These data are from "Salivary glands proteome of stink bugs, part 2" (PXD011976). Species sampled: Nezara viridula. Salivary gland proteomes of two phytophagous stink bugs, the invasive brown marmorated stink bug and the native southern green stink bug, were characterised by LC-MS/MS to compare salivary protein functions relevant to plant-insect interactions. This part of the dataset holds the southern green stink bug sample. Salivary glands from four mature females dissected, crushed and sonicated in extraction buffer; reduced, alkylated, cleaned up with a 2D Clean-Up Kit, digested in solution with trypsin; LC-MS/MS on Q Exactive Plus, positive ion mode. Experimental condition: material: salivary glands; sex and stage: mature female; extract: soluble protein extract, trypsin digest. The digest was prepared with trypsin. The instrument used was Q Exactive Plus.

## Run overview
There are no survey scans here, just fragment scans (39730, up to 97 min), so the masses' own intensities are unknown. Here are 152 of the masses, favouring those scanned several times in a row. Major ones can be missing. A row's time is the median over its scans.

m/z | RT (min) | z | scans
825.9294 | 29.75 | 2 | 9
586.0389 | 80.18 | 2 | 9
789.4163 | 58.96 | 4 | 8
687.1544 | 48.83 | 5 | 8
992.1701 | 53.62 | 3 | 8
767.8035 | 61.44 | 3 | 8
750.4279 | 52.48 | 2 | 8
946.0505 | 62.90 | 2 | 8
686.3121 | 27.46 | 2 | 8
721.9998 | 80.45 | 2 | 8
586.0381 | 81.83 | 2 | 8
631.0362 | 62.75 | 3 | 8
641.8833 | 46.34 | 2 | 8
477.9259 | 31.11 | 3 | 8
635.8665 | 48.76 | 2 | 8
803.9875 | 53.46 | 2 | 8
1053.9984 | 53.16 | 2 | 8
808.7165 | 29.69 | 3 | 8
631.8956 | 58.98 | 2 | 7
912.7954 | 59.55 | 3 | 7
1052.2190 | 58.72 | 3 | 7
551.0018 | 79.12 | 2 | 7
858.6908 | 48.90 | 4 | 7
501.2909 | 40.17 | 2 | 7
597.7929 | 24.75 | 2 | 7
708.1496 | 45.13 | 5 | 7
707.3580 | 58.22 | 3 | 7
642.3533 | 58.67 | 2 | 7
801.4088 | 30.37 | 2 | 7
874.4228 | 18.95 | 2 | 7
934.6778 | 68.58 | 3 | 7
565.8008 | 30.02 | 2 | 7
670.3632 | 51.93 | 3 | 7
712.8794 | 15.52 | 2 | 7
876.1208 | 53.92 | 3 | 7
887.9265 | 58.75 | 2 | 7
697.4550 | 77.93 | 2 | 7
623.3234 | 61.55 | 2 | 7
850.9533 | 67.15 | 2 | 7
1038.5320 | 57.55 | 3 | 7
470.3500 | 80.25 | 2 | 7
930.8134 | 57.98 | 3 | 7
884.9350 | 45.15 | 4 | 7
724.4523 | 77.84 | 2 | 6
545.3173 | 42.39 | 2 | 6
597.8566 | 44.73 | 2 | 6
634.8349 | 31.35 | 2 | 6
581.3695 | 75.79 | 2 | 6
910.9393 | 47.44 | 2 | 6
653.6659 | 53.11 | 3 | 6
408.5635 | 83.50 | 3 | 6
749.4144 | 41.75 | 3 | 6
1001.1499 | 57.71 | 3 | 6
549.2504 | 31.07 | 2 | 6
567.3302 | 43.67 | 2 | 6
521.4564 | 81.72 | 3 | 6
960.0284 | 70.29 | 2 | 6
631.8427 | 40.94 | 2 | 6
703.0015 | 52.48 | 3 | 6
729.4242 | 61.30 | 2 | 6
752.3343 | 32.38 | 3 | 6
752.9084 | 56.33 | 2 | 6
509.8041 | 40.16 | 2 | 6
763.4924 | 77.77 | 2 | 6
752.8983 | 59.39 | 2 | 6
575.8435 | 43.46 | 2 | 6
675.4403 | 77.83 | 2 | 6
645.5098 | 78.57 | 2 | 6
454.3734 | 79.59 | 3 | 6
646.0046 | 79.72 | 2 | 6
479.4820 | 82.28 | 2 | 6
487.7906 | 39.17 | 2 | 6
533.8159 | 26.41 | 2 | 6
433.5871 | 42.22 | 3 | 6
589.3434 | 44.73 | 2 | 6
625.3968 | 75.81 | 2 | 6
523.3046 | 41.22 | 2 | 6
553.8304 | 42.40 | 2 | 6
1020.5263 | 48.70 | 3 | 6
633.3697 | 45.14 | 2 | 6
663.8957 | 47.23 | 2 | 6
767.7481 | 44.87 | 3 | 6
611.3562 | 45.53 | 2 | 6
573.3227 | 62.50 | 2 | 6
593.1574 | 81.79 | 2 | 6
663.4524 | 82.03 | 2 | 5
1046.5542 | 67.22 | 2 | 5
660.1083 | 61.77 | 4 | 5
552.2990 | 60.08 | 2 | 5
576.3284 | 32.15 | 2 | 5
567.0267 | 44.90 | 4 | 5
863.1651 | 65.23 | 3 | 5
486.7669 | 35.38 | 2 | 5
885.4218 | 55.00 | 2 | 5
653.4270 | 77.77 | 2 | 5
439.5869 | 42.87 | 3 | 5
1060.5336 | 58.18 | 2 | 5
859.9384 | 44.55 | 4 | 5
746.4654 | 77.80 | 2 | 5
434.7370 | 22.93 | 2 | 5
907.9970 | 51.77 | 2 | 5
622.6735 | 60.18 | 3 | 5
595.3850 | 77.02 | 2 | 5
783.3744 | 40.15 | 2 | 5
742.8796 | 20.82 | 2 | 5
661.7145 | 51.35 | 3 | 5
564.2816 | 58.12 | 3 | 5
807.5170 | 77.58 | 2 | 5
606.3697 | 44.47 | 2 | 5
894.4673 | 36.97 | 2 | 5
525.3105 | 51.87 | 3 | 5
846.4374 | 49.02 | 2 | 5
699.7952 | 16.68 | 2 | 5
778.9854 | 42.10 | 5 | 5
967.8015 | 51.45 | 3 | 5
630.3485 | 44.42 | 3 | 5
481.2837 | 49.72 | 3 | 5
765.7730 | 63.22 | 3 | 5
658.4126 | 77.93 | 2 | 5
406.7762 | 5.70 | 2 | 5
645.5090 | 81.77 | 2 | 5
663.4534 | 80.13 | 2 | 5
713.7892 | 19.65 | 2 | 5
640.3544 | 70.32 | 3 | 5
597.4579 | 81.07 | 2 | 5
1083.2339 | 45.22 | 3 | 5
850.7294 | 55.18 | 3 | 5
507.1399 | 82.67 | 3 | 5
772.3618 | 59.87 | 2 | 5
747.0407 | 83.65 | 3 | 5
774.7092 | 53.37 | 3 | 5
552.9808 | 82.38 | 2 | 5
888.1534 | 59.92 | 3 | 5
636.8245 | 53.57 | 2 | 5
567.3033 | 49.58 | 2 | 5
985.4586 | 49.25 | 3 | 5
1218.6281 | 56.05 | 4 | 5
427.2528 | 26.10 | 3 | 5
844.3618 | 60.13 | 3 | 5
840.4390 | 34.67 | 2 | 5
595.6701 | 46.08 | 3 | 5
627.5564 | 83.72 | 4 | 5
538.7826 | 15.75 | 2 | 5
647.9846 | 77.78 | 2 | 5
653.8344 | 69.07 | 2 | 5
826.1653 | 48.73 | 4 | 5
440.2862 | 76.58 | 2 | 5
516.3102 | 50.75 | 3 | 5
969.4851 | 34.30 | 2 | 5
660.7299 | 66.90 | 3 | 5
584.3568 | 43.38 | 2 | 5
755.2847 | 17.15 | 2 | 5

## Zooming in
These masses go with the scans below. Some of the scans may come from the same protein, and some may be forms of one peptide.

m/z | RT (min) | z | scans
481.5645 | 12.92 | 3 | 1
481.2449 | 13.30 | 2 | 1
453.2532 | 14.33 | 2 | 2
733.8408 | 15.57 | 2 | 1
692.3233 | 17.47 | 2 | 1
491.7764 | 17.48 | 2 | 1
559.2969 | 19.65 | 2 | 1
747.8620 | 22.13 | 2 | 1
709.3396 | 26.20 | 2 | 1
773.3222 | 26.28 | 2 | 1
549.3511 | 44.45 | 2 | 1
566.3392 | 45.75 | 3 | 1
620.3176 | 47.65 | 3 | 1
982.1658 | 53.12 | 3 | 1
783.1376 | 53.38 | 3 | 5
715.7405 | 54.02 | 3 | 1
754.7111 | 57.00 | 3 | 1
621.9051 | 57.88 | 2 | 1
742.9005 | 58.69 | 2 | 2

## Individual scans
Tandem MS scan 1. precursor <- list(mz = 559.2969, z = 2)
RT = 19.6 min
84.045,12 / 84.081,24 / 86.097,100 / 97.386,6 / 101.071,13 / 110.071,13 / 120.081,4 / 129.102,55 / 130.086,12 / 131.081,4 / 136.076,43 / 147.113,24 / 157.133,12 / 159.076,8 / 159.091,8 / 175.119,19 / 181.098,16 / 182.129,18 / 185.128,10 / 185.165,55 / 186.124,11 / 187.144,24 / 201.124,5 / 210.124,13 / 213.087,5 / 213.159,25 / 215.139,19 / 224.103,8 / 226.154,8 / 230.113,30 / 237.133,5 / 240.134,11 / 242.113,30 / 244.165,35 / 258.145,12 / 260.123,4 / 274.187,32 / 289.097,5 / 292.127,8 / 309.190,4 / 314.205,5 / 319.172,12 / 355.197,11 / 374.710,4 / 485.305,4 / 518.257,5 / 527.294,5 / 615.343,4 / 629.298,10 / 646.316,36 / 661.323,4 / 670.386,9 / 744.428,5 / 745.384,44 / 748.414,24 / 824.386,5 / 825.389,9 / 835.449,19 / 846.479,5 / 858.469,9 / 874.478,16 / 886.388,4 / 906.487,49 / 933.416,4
Hits: {"GTTLVQEDVR": 0.99}
From: UBR-type domain-containing protein (NEZAVI_LOCUS11662, A0A9P0MUG6)
Annotated peaks: y1+ 175.119; y2+ 274.187; y4+ 518.257; y5+ 646.316; y6+ 745.384; y7+ 858.469; b2+ 159.076; b3+ 260.123; b3-H2O+ 242.113; b4-H2O+ 355.197; a2+ 131.081; internal TLV 314.205; E-H2O immonium 84.045; L/I immonium 86.097; Q immonium 101.071

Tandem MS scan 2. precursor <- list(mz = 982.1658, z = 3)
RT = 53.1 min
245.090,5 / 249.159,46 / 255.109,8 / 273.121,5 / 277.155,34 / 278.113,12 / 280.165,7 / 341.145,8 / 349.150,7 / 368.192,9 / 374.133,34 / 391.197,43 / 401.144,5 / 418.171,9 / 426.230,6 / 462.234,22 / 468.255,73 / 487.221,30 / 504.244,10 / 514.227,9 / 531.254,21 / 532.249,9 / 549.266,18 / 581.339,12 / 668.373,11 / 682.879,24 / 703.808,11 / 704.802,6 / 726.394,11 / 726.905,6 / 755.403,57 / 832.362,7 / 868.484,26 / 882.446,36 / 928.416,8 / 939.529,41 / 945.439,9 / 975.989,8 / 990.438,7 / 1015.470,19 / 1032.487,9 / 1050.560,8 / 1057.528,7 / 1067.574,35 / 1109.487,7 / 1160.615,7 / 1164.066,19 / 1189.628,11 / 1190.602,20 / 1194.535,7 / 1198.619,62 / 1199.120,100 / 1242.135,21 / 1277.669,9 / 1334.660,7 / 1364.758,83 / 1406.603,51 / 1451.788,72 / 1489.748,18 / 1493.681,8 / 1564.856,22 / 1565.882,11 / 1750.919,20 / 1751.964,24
Hits: {"IYNASPENTGFWLSPSIQAISSLPSHK": 0.99}
From: UBR-type domain-containing protein (NEZAVI_LOCUS11662, A0A9P0MUG6)
Annotated peaks: y4+ 468.255; y5+ 581.339; y6+ 668.373; y7+ 755.403; y8+ 868.484; y9+ 939.529; y10+ 1067.574; y13+ 1364.758; y13++ 682.879; y14+ 1451.788; y14++ 726.394; y15+ 1564.856; y16+ 1750.919; y22++ 1198.619; y23++ 1242.135; y24++ 1277.669; y25++ 1334.660; b2+ 277.155; b3+ 391.197; b4+ 462.234; b5+ 549.266; b9+ 990.438; b11+ 1194.535; b13+ 1493.681; y8-NH3++ 426.230; y10-NH3+ 1050.560; y22-H2O++ 1189.628; b5-H2O+ 531.254; b5-NH3+ 532.249; a2+ 249.159; internal NAS-H2O 255.109; internal NAS 273.121; internal YN 278.113; internal PEN 341.145; internal YNA 349.150; y22++ isotope 1199.120

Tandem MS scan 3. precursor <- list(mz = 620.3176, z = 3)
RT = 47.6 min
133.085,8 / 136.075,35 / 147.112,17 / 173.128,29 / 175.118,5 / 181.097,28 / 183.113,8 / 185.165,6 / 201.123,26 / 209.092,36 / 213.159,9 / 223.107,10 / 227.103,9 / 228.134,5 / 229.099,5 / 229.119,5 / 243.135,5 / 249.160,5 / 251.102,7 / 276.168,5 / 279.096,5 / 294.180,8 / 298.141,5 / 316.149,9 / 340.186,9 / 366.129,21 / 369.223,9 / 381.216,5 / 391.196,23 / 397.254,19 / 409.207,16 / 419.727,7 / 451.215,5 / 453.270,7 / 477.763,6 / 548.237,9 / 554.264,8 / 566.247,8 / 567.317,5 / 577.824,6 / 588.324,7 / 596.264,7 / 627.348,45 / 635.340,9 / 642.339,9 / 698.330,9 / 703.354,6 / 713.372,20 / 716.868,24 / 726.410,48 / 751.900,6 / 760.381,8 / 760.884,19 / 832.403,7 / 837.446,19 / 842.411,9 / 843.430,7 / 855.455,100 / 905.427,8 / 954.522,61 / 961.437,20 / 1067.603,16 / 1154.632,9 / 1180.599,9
Hits: {"EPLSYDSLVEVTEHLK": 0.99}
From: UBR-type domain-containing protein (NEZAVI_LOCUS11662, A0A9P0MUG6)
Annotated peaks: y1+ 147.112; y3+ 397.254; y5+ 627.348; y6+ 726.410; y7+ 855.455; y8+ 954.522; y8++ 477.763; y9+ 1067.603; y10+ 1154.632; y10++ 577.824; y11++ 635.340; y12++ 716.868; y13++ 760.381; b2+ 227.103; b3+ 340.186; b8+ 905.427; y7-H2O+ 837.446; b2-H2O+ 209.092; b4-H2O+ 409.207; internal LS-CO 173.128; internal LS-H2O 183.113; internal LV-CO 185.165; internal LS 201.123; internal LV 213.159; internal SY-CO 223.107; internal VE 229.119; internal SY 251.102; internal YD 279.096; internal DSL-H2O 298.141; internal DSL 316.149; internal SYD 366.129; Y immonium 136.075

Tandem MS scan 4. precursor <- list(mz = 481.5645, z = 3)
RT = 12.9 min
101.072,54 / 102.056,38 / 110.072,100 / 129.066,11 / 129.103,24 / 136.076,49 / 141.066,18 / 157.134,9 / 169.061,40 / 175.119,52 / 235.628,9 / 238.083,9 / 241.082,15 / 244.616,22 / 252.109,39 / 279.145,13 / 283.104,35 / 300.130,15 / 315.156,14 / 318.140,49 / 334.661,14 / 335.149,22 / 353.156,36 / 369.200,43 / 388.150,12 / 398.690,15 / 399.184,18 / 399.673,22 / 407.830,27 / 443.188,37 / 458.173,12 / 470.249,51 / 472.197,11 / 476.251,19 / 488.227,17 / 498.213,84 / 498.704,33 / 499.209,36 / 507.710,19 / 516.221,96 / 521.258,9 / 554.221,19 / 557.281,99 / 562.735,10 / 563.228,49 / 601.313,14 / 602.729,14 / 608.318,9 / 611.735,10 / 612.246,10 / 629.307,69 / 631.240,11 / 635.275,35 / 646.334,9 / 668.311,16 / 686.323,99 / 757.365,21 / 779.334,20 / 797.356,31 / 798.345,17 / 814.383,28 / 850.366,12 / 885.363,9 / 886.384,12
Hits: {"HNTYLQESTGHR": 0.99}
From: UBR-type domain-containing protein (NEZAVI_LOCUS11662, A0A9P0MUG6)
Annotated peaks: y1+ 175.119; y3+ 369.200; y4+ 470.249; y4++ 235.628; y5+ 557.281; y5++ 279.145; y6+ 686.323; y7+ 814.383; b2+ 252.109; b3+ 353.156; b4+ 516.221; b5+ 629.307; b5++ 315.156; b6+ 757.365; y6-H2O+ 668.311; y6-H2O++ 334.661; y7-NH3+ 797.356; y7-H2O++ 398.690; y7-NH3++ 399.184; b3-H2O+ 335.149; b4-H2O+ 498.213; a4+ 488.227; a5+ 601.313; Q immonium 101.072; E immonium 102.056; H immonium 110.072; Y immonium 136.076

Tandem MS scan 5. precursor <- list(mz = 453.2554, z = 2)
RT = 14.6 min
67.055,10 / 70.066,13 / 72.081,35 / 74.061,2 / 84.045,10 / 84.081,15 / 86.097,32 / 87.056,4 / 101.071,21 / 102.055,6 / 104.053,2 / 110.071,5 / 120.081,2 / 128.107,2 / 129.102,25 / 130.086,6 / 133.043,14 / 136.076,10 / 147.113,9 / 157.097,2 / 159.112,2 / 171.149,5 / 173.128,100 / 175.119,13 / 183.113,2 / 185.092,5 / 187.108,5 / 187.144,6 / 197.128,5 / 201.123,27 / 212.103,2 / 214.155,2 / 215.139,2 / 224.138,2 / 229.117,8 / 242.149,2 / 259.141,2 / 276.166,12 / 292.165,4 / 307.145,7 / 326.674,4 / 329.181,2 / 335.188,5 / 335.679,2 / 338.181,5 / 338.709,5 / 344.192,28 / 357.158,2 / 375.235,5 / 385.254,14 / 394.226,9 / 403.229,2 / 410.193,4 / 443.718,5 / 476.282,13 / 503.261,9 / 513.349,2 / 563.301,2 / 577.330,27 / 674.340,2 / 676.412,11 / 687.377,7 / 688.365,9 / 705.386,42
Hits: {"SIQTTVTR": 0.99}
From: UBR-type domain-containing protein (NEZAVI_LOCUS11662, A0A9P0MUG6)
Annotated peaks: y1+ 175.119; y2+ 276.166; y3+ 375.235; y4+ 476.282; y5+ 577.330; y6+ 705.386; b2+ 201.123; b3+ 329.181; y2-NH3+ 259.141; y6-H2O+ 687.377; y6-NH3+ 688.365; y6-H2O++ 344.192; b2-H2O+ 183.113; a2+ 173.128; internal IQ-CO 214.155; internal IQ 242.149; V immonium 72.081; T immonium 74.061; Q-NH3 immonium 84.045; L/I immonium 86.097; Q immonium 101.071

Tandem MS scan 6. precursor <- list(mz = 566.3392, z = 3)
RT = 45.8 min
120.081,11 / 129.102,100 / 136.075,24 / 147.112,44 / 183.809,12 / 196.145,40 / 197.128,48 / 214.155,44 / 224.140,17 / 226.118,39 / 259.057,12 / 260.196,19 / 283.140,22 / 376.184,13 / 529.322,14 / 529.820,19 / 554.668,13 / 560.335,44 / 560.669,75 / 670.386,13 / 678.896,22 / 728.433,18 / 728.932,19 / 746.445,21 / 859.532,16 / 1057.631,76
Hits: {"QLVGNKPTLEMLLLK": 0.99}
From: UBR-type domain-containing protein (NEZAVI_LOCUS11662, A0A9P0MUG6)
Annotated peaks: y1+ 147.112; y2+ 260.196; y6+ 746.445; y7+ 859.532; y9+ 1057.631; y9++ 529.322; y12++ 678.896; y13++ 728.433; y1-H2O+ 129.102; y12-NH3++ 670.386; b2-H2O+ 224.140; a2+ 214.155; prec-H2O+++ 560.335; prec-NH3+++ 560.669; y13++ isotope 728.932

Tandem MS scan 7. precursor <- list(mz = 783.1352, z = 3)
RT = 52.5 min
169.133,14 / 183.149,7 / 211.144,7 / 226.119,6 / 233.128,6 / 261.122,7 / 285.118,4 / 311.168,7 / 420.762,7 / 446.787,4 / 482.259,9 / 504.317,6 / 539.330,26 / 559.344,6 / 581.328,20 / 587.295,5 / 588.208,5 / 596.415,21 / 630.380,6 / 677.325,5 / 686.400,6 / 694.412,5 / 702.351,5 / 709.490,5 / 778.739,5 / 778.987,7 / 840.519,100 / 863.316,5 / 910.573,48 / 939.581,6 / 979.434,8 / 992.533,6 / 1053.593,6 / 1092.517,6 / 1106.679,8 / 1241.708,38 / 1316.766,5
Hits: no confident match

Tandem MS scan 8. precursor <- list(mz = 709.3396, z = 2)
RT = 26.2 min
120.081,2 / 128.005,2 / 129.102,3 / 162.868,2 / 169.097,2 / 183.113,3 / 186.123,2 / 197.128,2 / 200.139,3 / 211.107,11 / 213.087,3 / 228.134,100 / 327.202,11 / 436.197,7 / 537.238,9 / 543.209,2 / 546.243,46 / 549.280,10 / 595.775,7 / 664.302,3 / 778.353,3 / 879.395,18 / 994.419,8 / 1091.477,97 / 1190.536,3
Hits: {"LNVPDTNDIC(cam)TR": 0.99}
From: UBR-type domain-containing protein (NEZAVI_LOCUS11662, A0A9P0MUG6)
Annotated peaks: y3+ 436.197; y4+ 549.280; y5+ 664.302; y6+ 778.353; y7+ 879.395; y8+ 994.419; y9+ 1091.477; y9++ 546.243; y10+ 1190.536; y10++ 595.775; b2+ 228.134; b3+ 327.202; y9-H2O++ 537.238; b2-NH3+ 211.107; a2+ 200.139; internal VP 197.128; internal PD 213.087

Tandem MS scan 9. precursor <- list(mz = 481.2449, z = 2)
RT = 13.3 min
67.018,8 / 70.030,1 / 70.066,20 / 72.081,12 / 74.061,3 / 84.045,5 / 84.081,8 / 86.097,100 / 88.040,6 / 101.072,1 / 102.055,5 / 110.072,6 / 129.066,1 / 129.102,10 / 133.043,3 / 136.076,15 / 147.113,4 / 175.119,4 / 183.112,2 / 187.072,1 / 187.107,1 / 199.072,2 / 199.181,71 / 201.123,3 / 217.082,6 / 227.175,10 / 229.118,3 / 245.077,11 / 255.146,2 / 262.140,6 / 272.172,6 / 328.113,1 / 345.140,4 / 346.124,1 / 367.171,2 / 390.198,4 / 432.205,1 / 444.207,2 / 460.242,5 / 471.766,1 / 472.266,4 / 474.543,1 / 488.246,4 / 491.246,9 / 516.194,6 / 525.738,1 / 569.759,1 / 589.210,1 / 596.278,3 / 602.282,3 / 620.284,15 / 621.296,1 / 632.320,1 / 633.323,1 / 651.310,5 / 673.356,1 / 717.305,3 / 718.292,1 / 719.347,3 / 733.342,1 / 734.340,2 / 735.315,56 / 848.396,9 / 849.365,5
Hits: {"LIDETQDK": 0.99}
From: UBR-type domain-containing protein (NEZAVI_LOCUS11662, A0A9P0MUG6)
Annotated peaks: y1+ 147.113; y2+ 262.140; y3+ 390.198; y4+ 491.246; y5+ 620.284; y6+ 735.315; y7+ 848.396; b2+ 227.175; y1-H2O+ 129.102; y5-H2O+ 602.282; y6-H2O+ 717.305; y6-NH3+ 718.292; a2+ 199.181; internal ID-CO 201.123; internal DE-CO 217.082; internal ID 229.118; internal DE 245.077; internal DET-H2O 328.113; internal TQD 345.140; internal DET 346.124; T immonium 74.061; E-H2O immonium 84.045; K-NH3 immonium 84.081; L/I immonium 86.097; D immonium 88.040; Q immonium 101.072; E immonium 102.055

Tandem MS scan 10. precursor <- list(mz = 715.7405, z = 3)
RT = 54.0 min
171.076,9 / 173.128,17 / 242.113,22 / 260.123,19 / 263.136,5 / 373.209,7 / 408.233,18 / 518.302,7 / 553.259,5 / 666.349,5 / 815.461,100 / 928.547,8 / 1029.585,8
Hits: {"STAISLSTELLTLPTVSGVQK": 0.90}
From: UBR-type domain-containing protein (NEZAVI_LOCUS11662, A0A9P0MUG6)
Annotated peaks: y5+ 518.302; y8+ 815.461; y8++ 408.233; y9+ 928.547; y10+ 1029.585; b3+ 260.123; b4+ 373.209; b2-H2O+ 171.076; b3-H2O+ 242.113

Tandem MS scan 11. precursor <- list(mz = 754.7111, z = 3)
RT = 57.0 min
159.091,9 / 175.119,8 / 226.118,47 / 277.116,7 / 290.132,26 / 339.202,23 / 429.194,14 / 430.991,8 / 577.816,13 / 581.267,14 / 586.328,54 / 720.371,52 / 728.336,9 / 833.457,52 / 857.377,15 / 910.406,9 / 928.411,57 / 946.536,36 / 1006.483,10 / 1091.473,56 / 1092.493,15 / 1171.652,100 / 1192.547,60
Hits: {"GHATDVFEAYPQLLTEMALR": 0.90}
From: UBR-type domain-containing protein (NEZAVI_LOCUS11662, A0A9P0MUG6)
Annotated peaks: y1+ 175.119; y6+ 720.371; y7+ 833.457; y8+ 946.536; y10+ 1171.652; y10++ 586.328; b6+ 581.267; b7+ 728.336; b8+ 857.377; b8++ 429.194; b9+ 928.411; b10+ 1091.473; y10-NH3++ 577.816; b9-H2O+ 910.406; internal PQ 226.118; internal FE 277.116; internal PQL 339.202

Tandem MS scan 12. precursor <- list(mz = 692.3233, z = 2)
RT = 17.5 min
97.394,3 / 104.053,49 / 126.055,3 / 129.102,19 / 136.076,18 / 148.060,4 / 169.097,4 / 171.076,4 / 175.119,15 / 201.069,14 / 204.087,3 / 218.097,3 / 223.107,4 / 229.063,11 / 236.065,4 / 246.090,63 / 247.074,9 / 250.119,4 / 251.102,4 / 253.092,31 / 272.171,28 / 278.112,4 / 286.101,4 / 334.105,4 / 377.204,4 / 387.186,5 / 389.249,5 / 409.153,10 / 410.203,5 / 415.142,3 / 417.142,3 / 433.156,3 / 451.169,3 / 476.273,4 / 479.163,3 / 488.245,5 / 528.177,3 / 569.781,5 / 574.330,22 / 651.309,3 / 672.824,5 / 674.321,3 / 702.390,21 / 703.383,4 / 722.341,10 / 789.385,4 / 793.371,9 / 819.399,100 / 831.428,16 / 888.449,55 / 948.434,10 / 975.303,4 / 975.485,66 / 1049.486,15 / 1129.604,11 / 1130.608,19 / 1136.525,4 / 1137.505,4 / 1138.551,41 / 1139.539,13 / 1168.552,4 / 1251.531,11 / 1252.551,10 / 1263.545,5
Hits: {"MNYSGEQGQTIR": 0.90}
From: UBR-type domain-containing protein (NEZAVI_LOCUS11662, A0A9P0MUG6)
Annotated peaks: y1+ 175.119; y3+ 389.249; y5+ 574.330; y6+ 702.390; y7+ 831.428; y8+ 888.449; y9+ 975.485; y9++ 488.245; y10+ 1138.551; y10++ 569.781; b2+ 246.090; b3+ 409.153; b2-NH3+ 229.063; b4-NH3+ 479.163; a2+ 218.097; internal YS-CO 223.107; internal NY-CO 250.119; internal YS 251.102; internal NY 278.112; M immonium 104.053; Y immonium 136.076
Likely co-fragmented peptide: MDSTEPAYSEPR, charge 2, m/z 691.80; its peaks: b2+ 247.074; y2+ 272.171; b3+ 334.105; y5+ 651.309; y6+ 722.341; y7+ 819.399; y8+ 948.434; y9+ 1049.486; y10+ 1136.525

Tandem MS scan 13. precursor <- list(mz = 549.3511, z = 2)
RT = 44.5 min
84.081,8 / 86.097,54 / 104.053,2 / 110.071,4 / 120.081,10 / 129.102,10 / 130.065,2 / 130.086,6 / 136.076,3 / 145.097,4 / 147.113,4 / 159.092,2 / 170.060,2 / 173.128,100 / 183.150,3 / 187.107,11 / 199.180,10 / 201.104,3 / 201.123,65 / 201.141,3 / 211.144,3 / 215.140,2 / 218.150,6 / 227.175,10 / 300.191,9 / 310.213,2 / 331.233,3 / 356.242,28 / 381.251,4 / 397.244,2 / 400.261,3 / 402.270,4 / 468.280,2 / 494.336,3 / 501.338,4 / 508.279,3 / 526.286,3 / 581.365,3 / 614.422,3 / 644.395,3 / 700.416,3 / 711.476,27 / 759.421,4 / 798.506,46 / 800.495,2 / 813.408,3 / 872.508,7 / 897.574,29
Hits: {"SLVSPLVALAK": 0.99}
From: UBR-type domain-containing protein (NEZAVI_LOCUS11662, A0A9P0MUG6)
Annotated peaks: y1+ 147.113; y2+ 218.150; y3+ 331.233; y4+ 402.270; y5+ 501.338; y6+ 614.422; y7+ 711.476; y7++ 356.242; y8+ 798.506; y9+ 897.574; b2+ 201.123; b3+ 300.191; y1-H2O+ 129.102; y1-NH3+ 130.086; a2+ 173.128; internal PL-CO 183.150; internal VS 187.107; internal PL 211.144; internal PLV 310.213; internal PLVA 381.251; internal LVSP 397.244; internal PLVAL 494.336; K-NH3 immonium 84.081; L/I immonium 86.097

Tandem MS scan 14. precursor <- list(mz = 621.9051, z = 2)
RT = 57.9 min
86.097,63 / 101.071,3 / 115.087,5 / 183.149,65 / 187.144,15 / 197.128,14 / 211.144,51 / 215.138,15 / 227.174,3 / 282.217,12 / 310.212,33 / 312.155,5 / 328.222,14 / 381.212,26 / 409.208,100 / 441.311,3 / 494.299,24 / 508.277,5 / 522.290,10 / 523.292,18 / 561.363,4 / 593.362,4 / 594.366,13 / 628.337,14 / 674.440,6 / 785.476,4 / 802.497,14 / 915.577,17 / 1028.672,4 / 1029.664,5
Hits: {"ITILQLSTLLK": 0.99}
From: UBR-type domain-containing protein (NEZAVI_LOCUS11662, A0A9P0MUG6)
Annotated peaks: y5+ 561.363; y6+ 674.440; y7+ 802.497; y8+ 915.577; y9+ 1028.672; b2+ 215.138; b3+ 328.222; b4+ 441.311; y7-NH3+ 785.476; b2-H2O+ 197.128; b3-H2O+ 310.212; a2+ 187.144; L/I immonium 86.097; Q immonium 101.071

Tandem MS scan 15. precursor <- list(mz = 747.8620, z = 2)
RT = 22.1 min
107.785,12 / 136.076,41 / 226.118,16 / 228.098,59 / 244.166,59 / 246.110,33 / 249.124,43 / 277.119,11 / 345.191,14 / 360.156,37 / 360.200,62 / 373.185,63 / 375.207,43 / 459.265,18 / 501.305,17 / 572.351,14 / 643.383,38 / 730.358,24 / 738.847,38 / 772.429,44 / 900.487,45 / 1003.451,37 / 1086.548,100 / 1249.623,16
Hits: {"SSAYGEQEALVGQR": 0.99}
From: UBR-type domain-containing protein (NEZAVI_LOCUS11662, A0A9P0MUG6)
Annotated peaks: y3+ 360.200; y4+ 459.265; y5+ 572.351; y6+ 643.383; y7+ 772.429; y8+ 900.487; y10+ 1086.548; y11+ 1249.623; b3+ 246.110; b3-H2O+ 228.098; prec-H2O++ 738.847; Y immonium 136.076

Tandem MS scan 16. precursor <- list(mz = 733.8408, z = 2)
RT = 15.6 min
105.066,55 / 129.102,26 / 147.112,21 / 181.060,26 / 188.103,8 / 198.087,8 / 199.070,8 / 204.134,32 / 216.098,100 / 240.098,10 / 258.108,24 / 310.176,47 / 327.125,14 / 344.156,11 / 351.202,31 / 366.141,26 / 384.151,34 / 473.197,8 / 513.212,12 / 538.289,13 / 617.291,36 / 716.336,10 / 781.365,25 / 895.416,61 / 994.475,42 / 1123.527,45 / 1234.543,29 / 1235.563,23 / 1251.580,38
Hits: {"SQQEVNNEEVYK": 0.99}
From: UBR-type domain-containing protein (NEZAVI_LOCUS11662, A0A9P0MUG6)
Annotated peaks: y1+ 147.112; y2+ 310.176; y4+ 538.289; y6+ 781.365; y7+ 895.416; y8+ 994.475; y9+ 1123.527; y10+ 1251.580; b2+ 216.098; b3+ 344.156; b4+ 473.197; y1-H2O+ 129.102; y10-H2O++ 617.291; b2-H2O+ 198.087; b2-NH3+ 199.070; a2+ 188.103; internal QE-H2O 240.098; internal QE 258.108

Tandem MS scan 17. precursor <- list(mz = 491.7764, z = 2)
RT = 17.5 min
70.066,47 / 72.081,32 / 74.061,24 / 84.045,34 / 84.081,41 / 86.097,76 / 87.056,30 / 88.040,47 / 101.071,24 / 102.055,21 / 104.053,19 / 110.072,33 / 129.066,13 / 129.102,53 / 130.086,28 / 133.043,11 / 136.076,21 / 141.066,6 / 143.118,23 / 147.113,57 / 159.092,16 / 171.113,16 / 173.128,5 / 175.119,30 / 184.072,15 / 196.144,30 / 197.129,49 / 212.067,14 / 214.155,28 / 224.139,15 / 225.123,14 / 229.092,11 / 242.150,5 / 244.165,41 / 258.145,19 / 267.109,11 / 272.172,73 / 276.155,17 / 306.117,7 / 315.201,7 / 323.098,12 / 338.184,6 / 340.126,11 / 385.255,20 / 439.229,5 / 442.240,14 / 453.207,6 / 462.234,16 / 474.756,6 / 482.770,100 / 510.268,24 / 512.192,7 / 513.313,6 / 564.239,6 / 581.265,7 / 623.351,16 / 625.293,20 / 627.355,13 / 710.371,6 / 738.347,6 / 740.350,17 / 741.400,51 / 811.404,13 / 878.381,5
Hits: {"QLNNQLPR": 0.99}
From: UBR-type domain-containing protein (NEZAVI_LOCUS11662, A0A9P0MUG6)
Annotated peaks: y1+ 175.119; y2+ 272.172; y3+ 385.255; y4+ 513.313; y5+ 627.355; y6+ 741.400; b2+ 242.150; b2-H2O+ 224.139; b2-NH3+ 225.123; b3-H2O+ 338.184; b4-NH3+ 453.207; b5-NH3+ 581.265; a1+ 101.071; a2+ 214.155; prec-H2O++ 482.770; P immonium 70.066; Q-NH3 immonium 84.045; L/I immonium 86.097; N immonium 87.056

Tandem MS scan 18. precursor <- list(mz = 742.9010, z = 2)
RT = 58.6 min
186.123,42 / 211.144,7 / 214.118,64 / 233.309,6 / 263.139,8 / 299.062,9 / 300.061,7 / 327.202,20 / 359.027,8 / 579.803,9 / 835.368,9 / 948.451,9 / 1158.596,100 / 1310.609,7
Hits: {"NVIPIIWDDMLR": 0.90}
From: beta-N-acetylhexosaminidase (NEZAVI_LOCUS3637, A0A9P0E5Y4)
Annotated peaks: y6+ 835.368; y7+ 948.451; y9+ 1158.596; y9++ 579.803; b2+ 214.118; b3+ 327.202; a2+ 186.123; internal IP 211.144

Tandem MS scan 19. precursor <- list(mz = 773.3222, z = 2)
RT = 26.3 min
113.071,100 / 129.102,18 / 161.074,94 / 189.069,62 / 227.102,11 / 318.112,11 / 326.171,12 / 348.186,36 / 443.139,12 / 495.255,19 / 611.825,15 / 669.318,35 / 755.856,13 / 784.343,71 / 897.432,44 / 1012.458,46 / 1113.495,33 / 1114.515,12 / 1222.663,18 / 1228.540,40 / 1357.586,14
Hits: {"GMEDTDLDSSFSNK": 0.99}
From: Uncharacterized protein (NEZAVI_LOCUS5860, A0A9P0H561)
Annotated peaks: y3+ 348.186; y4+ 495.255; y6+ 669.318; y7+ 784.343; y8+ 897.432; y9+ 1012.458; y10+ 1113.495; y11+ 1228.540; y12+ 1357.586; b2+ 189.069; b3+ 318.112; y1-H2O+ 129.102; a2+ 161.074

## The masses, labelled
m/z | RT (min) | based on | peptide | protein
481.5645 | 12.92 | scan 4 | HNTYLQESTGHR | UBR-type domain-containing protein (A0A9P0MUG6)
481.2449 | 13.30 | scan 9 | LIDETQDK | UBR-type domain-containing protein (A0A9P0MUG6)
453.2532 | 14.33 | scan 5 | SIQTTVTR | UBR-type domain-containing protein (A0A9P0MUG6)
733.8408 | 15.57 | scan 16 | SQQEVNNEEVYK | UBR-type domain-containing protein (A0A9P0MUG6)
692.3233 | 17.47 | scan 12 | MNYSGEQGQTIR | UBR-type domain-containing protein (A0A9P0MUG6)
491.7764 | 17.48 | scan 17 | QLNNQLPR | UBR-type domain-containing protein (A0A9P0MUG6)
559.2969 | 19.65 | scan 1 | GTTLVQEDVR | UBR-type domain-containing protein (A0A9P0MUG6)
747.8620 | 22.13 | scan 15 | SSAYGEQEALVGQR | UBR-type domain-containing protein (A0A9P0MUG6)
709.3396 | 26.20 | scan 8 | LNVPDTNDIC(cam)TR | UBR-type domain-containing protein (A0A9P0MUG6)
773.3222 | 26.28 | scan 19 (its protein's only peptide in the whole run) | GMEDTDLDSSFSNK | Uncharacterized protein (A0A9P0H561) (rests on one peptide)
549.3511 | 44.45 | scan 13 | SLVSPLVALAK | UBR-type domain-containing protein (A0A9P0MUG6)
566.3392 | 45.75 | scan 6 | QLVGNKPTLEMLLLK | UBR-type domain-containing protein (A0A9P0MUG6)
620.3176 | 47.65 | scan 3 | EPLSYDSLVEVTEHLK | UBR-type domain-containing protein (A0A9P0MUG6)
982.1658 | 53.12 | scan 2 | IYNASPENTGFWLSPSIQAISSLPSHK | UBR-type domain-containing protein (A0A9P0MUG6)
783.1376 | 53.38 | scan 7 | unlabelled | -
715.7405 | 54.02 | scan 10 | STAISLSTELLTLPTVSGVQK | UBR-type domain-containing protein (A0A9P0MUG6)
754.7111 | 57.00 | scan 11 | GHATDVFEAYPQLLTEMALR | UBR-type domain-containing protein (A0A9P0MUG6)
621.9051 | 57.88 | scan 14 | ITILQLSTLLK | UBR-type domain-containing protein (A0A9P0MUG6)
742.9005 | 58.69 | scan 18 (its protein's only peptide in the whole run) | NVIPIIWDDMLR | beta-N-acetylhexosaminidase (A0A9P0E5Y4) (rests on one peptide)

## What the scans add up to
- Scans 1, 2, 3, 4, 5, 6, 8, 9, 10, 11, 12, 13, 14, 15, 16 and 17: 16 peptides of UBR-type domain-containing protein (NEZAVI_LOCUS11662, A0A9P0MUG6). These scans cover residues 172-182, 241-252, 287-297, 627-653, 759-766, 883-903, 1287-1300, 1399-1410, 1510-1529, 1606-1621, 1726-1733, 2081-2095, 2258-2267, 2618-2625, 2799-2810 and 3277-3288 of its 3519 residues.